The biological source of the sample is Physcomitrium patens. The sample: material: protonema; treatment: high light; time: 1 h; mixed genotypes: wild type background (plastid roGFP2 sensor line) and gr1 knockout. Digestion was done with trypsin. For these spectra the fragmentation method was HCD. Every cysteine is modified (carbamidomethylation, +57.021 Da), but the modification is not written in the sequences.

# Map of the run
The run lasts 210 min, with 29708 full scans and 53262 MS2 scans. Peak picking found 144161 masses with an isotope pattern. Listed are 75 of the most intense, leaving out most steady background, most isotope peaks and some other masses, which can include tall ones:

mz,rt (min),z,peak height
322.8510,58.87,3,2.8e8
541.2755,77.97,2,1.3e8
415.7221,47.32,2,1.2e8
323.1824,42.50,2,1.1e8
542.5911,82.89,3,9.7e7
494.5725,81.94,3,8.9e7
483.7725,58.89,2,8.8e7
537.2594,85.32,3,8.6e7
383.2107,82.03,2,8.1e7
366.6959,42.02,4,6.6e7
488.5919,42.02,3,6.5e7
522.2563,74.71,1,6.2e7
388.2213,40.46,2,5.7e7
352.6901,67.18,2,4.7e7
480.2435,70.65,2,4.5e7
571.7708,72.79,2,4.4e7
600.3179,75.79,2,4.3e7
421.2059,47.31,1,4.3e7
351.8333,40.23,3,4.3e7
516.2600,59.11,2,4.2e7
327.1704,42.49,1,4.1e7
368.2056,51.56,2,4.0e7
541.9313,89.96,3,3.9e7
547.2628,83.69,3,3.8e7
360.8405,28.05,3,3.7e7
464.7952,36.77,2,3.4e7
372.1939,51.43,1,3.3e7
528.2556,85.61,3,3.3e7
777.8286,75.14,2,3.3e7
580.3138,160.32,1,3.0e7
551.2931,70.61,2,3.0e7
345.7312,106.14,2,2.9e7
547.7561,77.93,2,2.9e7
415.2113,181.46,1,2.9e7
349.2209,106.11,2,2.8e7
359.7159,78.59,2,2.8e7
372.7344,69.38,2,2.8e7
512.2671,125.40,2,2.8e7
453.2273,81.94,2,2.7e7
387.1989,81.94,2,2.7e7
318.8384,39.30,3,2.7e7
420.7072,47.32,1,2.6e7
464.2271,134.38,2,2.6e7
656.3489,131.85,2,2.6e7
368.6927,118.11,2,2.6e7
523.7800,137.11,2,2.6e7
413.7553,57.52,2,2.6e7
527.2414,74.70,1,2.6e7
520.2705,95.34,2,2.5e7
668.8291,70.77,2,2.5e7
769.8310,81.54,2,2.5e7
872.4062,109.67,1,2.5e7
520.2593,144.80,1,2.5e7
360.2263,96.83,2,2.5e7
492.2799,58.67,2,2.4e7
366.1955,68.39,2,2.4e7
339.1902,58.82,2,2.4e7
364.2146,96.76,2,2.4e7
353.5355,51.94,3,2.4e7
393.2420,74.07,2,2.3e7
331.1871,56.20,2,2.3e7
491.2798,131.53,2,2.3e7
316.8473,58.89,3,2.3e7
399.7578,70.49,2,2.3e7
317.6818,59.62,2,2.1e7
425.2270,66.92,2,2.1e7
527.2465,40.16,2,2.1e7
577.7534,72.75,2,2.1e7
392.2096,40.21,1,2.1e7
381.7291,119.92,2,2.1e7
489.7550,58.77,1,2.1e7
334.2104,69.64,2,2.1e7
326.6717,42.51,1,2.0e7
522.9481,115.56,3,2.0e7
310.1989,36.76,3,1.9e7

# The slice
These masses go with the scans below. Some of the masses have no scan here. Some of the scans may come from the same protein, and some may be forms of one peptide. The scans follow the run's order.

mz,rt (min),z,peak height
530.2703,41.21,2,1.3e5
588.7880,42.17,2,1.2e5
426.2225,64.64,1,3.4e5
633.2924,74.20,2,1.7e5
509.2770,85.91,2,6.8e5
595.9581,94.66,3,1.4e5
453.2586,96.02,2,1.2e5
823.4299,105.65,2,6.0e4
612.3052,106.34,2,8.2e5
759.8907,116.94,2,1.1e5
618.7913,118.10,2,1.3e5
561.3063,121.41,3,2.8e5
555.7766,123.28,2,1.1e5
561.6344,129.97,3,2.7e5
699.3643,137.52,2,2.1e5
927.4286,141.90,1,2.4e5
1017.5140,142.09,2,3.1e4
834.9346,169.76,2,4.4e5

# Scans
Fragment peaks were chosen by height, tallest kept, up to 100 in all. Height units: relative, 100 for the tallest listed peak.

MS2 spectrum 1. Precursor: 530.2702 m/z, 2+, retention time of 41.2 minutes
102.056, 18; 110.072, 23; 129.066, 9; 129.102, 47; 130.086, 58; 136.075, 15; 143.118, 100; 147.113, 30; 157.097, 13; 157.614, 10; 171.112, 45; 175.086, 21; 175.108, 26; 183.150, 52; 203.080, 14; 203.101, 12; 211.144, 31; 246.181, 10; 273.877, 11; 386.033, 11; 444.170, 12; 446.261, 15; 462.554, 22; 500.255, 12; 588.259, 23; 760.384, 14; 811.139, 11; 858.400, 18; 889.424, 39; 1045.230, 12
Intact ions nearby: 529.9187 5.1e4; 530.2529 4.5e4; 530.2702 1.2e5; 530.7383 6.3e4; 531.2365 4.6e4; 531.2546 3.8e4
Likeliest peptide: AVEANEAEVK
Confidence in the match: high, 99%
From: Uncharacterized protein (LOC112275526, A0A7I4CH93)
Peak annotations:
immonium E 102.056
y1-H2O 129.102
y1-NH3 130.086
a2 143.118
y1 147.113
b2 171.112
y2 246.181
int. EANE 444.170
y4 446.261
y7 760.384
y8 889.424

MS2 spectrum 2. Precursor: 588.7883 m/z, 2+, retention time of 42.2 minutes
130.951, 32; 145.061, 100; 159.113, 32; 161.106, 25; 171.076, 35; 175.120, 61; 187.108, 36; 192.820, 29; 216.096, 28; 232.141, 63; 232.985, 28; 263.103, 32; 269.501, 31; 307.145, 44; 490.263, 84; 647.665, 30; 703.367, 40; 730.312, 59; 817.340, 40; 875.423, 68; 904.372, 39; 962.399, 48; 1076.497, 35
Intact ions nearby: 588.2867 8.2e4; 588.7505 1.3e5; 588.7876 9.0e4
Likeliest peptide: VSNGDNVSVER picked at isotope +1
Confidence in the match: high, 99%
From: Vesicle-fusing ATPase (LOC112278922, A0A2K1L298)
Peak annotations:
a2 159.113
y1 175.120
b2 187.108
y4 490.263
y6 703.367
y8 875.423
y10 1076.497

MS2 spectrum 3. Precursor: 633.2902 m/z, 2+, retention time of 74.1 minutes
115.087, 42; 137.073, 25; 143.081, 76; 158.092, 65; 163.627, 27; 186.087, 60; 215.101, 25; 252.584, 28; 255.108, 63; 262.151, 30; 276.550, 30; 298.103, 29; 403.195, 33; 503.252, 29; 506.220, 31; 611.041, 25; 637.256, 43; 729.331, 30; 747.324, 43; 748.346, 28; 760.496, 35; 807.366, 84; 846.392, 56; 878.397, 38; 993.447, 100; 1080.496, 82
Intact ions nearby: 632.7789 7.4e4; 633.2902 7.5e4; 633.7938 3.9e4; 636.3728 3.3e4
Likeliest peptide: NASFVDEEAGAR
Confidence in the match: fairly high, 90%
From: Hydroxymethylglutaryl-CoA synthase (LOC112283357, A9T7U1)
Peak annotations:
a2 158.092
b2 186.087
int. VD 215.101
b3-H2O 255.108
y5 503.252
y7 747.324
y8 846.392
y9 993.447
y10 1080.496
Probable second peptide in the scan: AAEDAGLMDESR (2+), giving b2 143.081, y2 262.151, y4 506.220, y5 637.256, y7 807.366, y8 878.397

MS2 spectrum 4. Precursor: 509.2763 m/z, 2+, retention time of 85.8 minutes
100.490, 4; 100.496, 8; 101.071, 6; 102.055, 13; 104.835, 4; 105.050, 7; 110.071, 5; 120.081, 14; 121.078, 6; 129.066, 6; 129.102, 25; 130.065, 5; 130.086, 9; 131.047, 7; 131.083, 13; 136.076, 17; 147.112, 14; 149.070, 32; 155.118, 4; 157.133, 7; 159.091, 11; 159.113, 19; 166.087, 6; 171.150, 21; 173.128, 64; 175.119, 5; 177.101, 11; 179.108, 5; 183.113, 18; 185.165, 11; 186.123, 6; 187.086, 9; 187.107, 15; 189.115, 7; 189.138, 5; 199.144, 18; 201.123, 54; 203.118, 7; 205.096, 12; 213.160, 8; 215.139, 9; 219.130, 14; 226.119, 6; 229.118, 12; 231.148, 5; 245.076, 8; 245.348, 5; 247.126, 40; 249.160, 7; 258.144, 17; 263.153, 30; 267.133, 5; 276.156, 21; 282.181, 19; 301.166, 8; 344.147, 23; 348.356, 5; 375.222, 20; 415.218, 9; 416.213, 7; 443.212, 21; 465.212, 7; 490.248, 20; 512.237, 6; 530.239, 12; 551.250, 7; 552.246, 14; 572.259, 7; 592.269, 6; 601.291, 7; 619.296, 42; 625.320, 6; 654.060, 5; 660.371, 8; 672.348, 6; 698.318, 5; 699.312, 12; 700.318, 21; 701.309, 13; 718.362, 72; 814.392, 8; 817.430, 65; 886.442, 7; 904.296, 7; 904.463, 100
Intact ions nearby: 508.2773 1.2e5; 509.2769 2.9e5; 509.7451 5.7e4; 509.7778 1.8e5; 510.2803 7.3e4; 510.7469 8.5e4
Likeliest peptide: ISVVEDVEK
Confidence in the match: high, 99%
From: Small ribosomal subunit protein uS5 (LOC112276636, A9TNL0)
Peak annotations:
immonium E 102.055
y1-H2O 129.102
y1-NH3 130.086
y1 147.112
int. SV-CO 159.113
int. VV-CO 171.150
a2 173.128
b2-H2O 183.113
int. SV 187.107
int. VV 199.144
b2 201.123
int. VE 229.118
int. ED 245.076
y2-H2O 258.144
y2 276.156
b3-H2O 282.181
int. VED 344.147
y3 375.222
int. SVVE 415.218
int. VVED 443.212
y4 490.248
y5-H2O 601.291
y5 619.296
b6-H2O 625.320
y6 718.362
y7 817.430
y8-H2O 886.442
y8 904.463

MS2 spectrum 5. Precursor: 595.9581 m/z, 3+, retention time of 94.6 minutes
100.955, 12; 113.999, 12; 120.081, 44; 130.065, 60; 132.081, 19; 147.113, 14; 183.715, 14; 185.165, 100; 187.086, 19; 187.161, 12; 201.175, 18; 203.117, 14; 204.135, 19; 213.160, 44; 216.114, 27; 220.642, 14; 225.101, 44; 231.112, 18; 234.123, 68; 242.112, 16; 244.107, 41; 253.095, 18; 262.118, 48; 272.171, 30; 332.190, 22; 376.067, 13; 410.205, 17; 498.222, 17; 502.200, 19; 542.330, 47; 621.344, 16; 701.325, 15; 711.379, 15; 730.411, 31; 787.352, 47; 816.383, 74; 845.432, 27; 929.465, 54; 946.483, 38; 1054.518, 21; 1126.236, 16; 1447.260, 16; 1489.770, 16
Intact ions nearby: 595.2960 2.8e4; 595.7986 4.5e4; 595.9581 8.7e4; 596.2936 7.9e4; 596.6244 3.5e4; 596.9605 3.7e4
Likeliest peptide: LVATSMEEVDSKYEGK
Confidence in the match: fairly high, 90%
From: Thioredoxin domain-containing protein (LOC112276921, A0A2K1IFK9)
Peak annotations:
y1 147.113
a2 185.165
y2 204.135
b2 213.160
y12²⁺ 701.325
y6 711.379
y14²⁺ 787.352
y9 1054.518

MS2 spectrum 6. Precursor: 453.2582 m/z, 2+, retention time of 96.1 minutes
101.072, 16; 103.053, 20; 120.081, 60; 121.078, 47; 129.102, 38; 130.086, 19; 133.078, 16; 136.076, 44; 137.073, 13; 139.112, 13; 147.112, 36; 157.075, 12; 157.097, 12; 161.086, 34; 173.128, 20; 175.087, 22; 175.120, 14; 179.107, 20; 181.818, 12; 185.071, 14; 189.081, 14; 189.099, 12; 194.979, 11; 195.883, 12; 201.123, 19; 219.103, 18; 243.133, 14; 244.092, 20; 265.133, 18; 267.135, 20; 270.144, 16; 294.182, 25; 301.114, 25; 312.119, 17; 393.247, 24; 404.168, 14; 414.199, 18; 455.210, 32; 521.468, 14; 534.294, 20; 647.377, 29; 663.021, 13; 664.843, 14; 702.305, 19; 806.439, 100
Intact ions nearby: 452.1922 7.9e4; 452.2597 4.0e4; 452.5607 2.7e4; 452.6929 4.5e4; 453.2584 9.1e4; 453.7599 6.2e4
Likeliest peptide: VGDQLVFK
Confidence in the match: fairly high, 95%
From: Vesicle-fusing ATPase (LOC112278922, A0A2K1L298)
Peak annotations:
immonium Q 101.072
immonium F 120.081
a2 129.102
y1-NH3 130.086
y1 147.112
b2 157.097
y2 294.182
int. GDQ 301.114
y3 393.247
int. GDQL 414.199
y7 806.439

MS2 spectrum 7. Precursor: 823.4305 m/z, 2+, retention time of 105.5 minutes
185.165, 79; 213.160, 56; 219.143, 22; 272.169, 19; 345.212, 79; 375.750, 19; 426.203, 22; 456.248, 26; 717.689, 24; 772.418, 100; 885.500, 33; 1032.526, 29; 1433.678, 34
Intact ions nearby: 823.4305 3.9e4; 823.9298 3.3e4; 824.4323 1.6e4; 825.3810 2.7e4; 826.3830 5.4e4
Likeliest peptide: IVSAENM[+15.9949]IGLQEPTK
Confidence in the match: fairly high, 90%
From: Vesicle-fusing ATPase (LOC112278922, A0A2K1L298)
Peak annotations:
a2 185.165
b2 213.160
y3 345.212
y4-H2O 456.248
y7 772.418
y8 885.500
y9 1032.526
y13 1433.678

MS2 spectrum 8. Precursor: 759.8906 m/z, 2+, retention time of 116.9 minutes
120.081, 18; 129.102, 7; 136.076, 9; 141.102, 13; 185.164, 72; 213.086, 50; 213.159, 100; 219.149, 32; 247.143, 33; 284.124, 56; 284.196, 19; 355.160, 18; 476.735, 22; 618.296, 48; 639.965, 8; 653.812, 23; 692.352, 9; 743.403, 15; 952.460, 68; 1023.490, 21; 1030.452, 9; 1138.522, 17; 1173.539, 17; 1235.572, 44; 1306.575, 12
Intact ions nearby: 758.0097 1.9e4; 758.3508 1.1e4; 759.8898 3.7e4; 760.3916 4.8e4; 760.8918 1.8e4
Likeliest peptide: IVAPDAPYSDETLK
Confidence in the match: fairly high, 90%
From: Uncharacterized protein (LOC112275526, A0A7I4CH93)
Peak annotations:
y1-H2O 129.102
immonium Y 136.076
a2 185.164
int. PD 213.086
b2 213.159
int. APD 284.124
b3 284.196
int. APDA 355.160
y8²⁺ 476.735
y11²⁺ 618.296
y12²⁺ 653.812
y6 692.352
y8 952.460
y9 1023.490
y10 1138.522
y11 1235.572

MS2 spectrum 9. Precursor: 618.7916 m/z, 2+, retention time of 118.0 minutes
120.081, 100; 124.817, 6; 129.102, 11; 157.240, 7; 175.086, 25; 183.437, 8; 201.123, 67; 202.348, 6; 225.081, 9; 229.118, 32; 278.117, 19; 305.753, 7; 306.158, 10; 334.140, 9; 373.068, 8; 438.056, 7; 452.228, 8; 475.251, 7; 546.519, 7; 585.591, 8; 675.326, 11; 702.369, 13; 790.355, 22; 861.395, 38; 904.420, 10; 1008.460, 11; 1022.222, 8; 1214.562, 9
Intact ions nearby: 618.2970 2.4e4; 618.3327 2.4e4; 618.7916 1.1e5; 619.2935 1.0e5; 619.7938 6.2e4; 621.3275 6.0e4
Likeliest peptide: DLFADAEAEQK
Confidence in the match: high, 99%
From: Vesicle-fusing ATPase (LOC112278922, A0A2K1L298)
Peak annotations:
immonium F 120.081
y1-H2O 129.102
a2 201.123
b2 229.118
int. FAD 334.140
y4 475.251
y6 675.326
y7 790.355
y8 861.395
y9 1008.460

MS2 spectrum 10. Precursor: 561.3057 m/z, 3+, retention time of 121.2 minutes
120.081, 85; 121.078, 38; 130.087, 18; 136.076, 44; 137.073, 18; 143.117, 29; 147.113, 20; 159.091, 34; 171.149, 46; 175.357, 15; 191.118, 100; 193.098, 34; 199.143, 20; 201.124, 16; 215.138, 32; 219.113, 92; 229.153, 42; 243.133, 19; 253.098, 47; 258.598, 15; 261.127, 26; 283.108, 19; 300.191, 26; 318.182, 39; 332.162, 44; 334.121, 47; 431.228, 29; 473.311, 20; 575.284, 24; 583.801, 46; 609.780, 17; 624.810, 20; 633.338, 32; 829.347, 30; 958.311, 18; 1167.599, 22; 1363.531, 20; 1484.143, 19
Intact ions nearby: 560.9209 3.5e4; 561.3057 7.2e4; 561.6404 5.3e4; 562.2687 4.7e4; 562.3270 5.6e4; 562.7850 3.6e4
Likeliest peptide: AFVVVGDNNGHVGLGVK
Confidence in the match: fairly high, 90%
From: Small ribosomal subunit protein uS5 (LOC112276636, A9TNL0)
Peak annotations:
immonium F 120.081
y1-NH3 130.087
y1 147.113
int. VV-CO 171.149
a2 191.118
int. VV 199.143
b2 219.113
y2-NH3 229.153
b3 318.182
y5 473.311
y12-NH3²⁺ 575.284
y12²⁺ 583.801
b13-H2O²⁺ 624.810
y13²⁺ 633.338

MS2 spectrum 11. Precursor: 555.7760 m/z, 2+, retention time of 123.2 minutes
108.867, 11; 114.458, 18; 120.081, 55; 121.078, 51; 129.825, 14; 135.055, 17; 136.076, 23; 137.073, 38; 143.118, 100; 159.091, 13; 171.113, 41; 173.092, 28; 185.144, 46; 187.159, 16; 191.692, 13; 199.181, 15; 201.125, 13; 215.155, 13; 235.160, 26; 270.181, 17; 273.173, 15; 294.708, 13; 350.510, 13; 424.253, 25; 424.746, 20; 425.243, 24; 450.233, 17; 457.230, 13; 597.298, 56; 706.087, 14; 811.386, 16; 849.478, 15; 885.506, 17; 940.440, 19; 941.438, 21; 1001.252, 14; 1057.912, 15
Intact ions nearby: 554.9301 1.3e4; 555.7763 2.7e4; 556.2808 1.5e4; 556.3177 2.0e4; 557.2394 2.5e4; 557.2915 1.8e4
Likeliest peptide: GIEDVFTSSR
Confidence in the match: medium, 75%
From: Small ribosomal subunit protein uS5 (LOC112276636, A9TNL0), if the peptide is right
Peak annotations:
immonium F 120.081
a2 143.118
b2 171.113
y4 450.233
int. IEDV 457.230
y5 597.298
y7 811.386
y8 940.440
y8 isotope 941.438

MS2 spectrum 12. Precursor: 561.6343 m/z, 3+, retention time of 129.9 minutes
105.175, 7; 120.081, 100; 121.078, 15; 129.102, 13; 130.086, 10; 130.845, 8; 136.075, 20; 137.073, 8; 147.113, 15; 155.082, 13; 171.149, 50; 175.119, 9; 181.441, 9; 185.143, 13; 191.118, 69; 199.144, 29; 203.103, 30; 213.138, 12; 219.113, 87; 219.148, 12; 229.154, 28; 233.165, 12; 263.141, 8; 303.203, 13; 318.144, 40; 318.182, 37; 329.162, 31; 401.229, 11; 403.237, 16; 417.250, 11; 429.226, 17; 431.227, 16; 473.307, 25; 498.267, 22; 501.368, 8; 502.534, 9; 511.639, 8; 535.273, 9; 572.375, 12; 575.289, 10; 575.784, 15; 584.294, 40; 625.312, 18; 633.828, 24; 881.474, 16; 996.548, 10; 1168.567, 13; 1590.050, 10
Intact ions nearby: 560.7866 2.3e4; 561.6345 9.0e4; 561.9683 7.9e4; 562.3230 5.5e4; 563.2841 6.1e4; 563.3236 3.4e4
Compared with scan 10, this peptide measures about 0.99 Da heavier. The peaks in common include that scan's b2, b3, y1 and y5. Moved by the same mass, divided by the ion's charge: that scan's y12²⁺ to 584.294, y13²⁺ to 633.828.
Likeliest peptide: AFVVVGDNN[+0.9840]GHVGLGVK
Confidence in the match: fairly high, 95%
From: Small ribosomal subunit protein uS5 (LOC112276636, A9TNL0)
Peak annotations:
immonium F 120.081
y1-H2O 129.102
y1-NH3 130.086
y1 147.113
int. VV-CO 171.149
a2 191.118
int. VV 199.144
b2 219.113
y2-NH3 229.154
y3 303.203
b3 318.182
b4 417.250
y5 473.307
y10²⁺ 498.267
y6 572.375
y12-H2O²⁺ 575.289
y12-NH3²⁺ 575.784
y12²⁺ 584.294
y13²⁺ 633.828
y9 881.474

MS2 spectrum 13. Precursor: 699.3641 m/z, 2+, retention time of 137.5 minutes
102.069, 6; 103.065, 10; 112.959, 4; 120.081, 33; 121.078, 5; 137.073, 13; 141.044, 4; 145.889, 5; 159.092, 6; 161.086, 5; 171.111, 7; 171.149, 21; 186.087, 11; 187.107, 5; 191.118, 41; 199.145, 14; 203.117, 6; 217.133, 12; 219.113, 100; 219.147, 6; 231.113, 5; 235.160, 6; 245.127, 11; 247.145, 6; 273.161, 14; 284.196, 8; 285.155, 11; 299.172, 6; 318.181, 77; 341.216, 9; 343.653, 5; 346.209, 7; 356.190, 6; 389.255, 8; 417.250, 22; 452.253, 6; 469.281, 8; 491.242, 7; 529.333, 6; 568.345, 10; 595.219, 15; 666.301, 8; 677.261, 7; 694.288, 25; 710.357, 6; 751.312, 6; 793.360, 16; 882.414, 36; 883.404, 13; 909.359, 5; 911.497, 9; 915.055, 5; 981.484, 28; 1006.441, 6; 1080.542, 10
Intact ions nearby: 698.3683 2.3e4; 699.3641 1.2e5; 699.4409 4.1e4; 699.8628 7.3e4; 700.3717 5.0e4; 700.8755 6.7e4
Compared with scan 10, the neutral mass is about 284.18 Da lighter. The peaks in common include that scan's b2 and b3. Shifted by that mass, divided by the ion's charge: that scan's y13²⁺ to 491.242 (y10²⁺ here).
Likeliest peptide: AFVVVGDNNGHVGL
Confidence in the match: fairly high, 85%
From: Small ribosomal subunit protein uS5 (LOC112276636, A9TNL0)
Peak annotations:
immonium F 120.081
y2-H2O 171.111
int. VV-CO 171.149
a2 191.118
int. VV 199.145
b2 219.113
int. FV 247.145
b3 318.181
a4 389.255
b4 417.250
y10²⁺ 491.242
y7 710.357
y9 882.414
y10 981.484
y11 1080.542

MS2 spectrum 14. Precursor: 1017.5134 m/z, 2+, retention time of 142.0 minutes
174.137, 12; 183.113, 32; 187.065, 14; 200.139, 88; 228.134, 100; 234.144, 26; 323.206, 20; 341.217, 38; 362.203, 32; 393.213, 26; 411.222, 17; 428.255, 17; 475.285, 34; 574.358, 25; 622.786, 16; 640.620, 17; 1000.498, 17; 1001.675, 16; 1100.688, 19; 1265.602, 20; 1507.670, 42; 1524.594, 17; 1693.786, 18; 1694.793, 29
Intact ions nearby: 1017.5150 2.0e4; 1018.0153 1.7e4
Likeliest peptide: QVISVNQDNFDAEVLQSK
Confidence in the match: fairly high, 90%
From: Thioredoxin domain-containing protein (LOC112276921, A0A2K1IFK9)
Peak annotations:
a2 200.139
b2 228.134
y2 234.144
b3-H2O 323.206
b3 341.217
y3 362.203
b4-NH3 411.222
b4 428.255
y4 475.285
y5 574.358
y11 1265.602
y15 1693.786
y15 isotope 1694.793

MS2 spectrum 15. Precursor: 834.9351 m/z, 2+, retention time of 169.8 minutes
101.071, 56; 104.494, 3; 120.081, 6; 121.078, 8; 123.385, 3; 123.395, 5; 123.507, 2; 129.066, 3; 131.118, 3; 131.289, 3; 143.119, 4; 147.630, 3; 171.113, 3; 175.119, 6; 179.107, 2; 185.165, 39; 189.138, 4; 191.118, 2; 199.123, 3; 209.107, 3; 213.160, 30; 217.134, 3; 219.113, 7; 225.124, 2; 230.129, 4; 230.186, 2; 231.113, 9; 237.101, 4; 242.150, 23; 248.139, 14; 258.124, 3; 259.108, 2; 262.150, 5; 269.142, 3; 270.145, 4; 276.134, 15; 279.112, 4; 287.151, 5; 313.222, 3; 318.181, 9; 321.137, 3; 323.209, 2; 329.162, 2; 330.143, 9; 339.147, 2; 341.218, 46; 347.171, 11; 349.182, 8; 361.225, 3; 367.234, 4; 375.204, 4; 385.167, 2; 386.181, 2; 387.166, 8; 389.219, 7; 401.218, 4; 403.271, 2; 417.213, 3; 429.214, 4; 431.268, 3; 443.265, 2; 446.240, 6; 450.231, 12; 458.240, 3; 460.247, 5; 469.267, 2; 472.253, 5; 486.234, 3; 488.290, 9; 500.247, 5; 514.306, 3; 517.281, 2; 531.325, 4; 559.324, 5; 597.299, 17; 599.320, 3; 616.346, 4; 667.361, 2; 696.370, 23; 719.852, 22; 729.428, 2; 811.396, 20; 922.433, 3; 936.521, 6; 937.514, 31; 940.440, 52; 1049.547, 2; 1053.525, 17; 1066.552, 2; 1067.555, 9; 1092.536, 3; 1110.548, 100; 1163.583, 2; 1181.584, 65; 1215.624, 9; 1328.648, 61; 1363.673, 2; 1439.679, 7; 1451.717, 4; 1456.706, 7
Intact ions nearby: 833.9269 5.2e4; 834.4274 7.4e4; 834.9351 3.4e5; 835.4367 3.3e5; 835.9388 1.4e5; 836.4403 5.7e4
Likeliest peptide: VLQFAGIEDVFTSSR
Confidence in the match: high, 99%
From: Small ribosomal subunit protein uS5 (LOC112276636, A9TNL0)
Peak annotations:
immonium Q 101.071
immonium F 120.081
int. AG 129.066
int. GI-CO 143.119
int. GI 171.113
y1 175.119
a2 185.165
int. FA-CO 191.118
b2 213.160
int. FA 219.113
int. LQ 242.150
int. QF-CO 248.139
y2 262.150
int. QF 276.134
a3 313.222
b3-H2O 323.209
b3 341.218
int. QFA 347.171
y3 349.182
int. LQF 389.219
y4 450.231
b4 488.290
b5 559.324
y5 597.299
b6-NH3 599.320
b6 616.346
y6 696.370
y13-H2O²⁺ 719.852
b7 729.428
y7 811.396
y8-H2O 922.433
y8 940.440
y9 1053.525
y10-H2O 1092.536
y10 1110.548
y11 1181.584
y12 1328.648
y13-NH3 1439.679
y13 1456.706

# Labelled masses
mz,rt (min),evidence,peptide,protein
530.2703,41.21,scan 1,AVEANEAEVK,Uncharacterized protein (A0A7I4CH93)
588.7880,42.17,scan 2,VSNGDNVSVER picked at isotope +1,Vesicle-fusing ATPase (A0A2K1L298)
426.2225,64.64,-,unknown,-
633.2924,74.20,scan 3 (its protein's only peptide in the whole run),NASFVDEEAGAR,Hydroxymethylglutaryl-CoA synthase (A9T7U1) (rests on one peptide)
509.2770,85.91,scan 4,ISVVEDVEK,Small ribosomal subunit protein uS5 (A9TNL0)
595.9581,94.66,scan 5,LVATSMEEVDSKYEGK,Thioredoxin domain-containing protein (A0A2K1IFK9)
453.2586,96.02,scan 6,VGDQLVFK,Vesicle-fusing ATPase (A0A2K1L298)
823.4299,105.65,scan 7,IVSAENM[+15.9949]IGLQEPTK,Vesicle-fusing ATPase (A0A2K1L298)
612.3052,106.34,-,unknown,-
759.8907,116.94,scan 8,IVAPDAPYSDETLK,Uncharacterized protein (A0A7I4CH93)
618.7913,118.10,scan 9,DLFADAEAEQK,Vesicle-fusing ATPase (A0A2K1L298)
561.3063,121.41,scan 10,AFVVVGDNNGHVGLGVK,Small ribosomal subunit protein uS5 (A9TNL0)
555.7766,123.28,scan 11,GIEDVFTSSR (uncertain),"Small ribosomal subunit protein uS5 (A9TNL0), if the peptide is right"
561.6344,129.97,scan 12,AFVVVGDNN[+0.9840]GHVGLGVK,Small ribosomal subunit protein uS5 (A9TNL0)
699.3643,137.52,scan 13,AFVVVGDNNGHVGL,Small ribosomal subunit protein uS5 (A9TNL0)
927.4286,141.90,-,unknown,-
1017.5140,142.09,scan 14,QVISVNQDNFDAEVLQSK,Thioredoxin domain-containing protein (A0A2K1IFK9)
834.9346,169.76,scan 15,VLQFAGIEDVFTSSR,Small ribosomal subunit protein uS5 (A9TNL0)

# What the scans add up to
- Scans 1 and 8: 2 peptides of Uncharacterized protein (LOC112275526, A0A7I4CH93). These scans cover residues 87-100 and 1154-1163 of its 1865 residues.
- Scans 2, 6, 7 and 9: 4 peptides of Vesicle-fusing ATPase (LOC112278922, A0A2K1L298). These scans cover residues 48-55, 79-89, 299-309 and 559-573 of its 742 residues.
- Scans 4, 10, 12, 13 and 15: 4 peptides of Small ribosomal subunit protein uS5 (LOC112276636, A9TNL0). These scans cover residues 115-131, 202-216 and 268-276 of its 280 residues. Scan 11 may belong here too.
- Scans 5 and 14: 2 peptides of Thioredoxin domain-containing protein (LOC112276921, A0A2K1IFK9). These scans cover residues 78-95 and 112-127 of its 190 residues.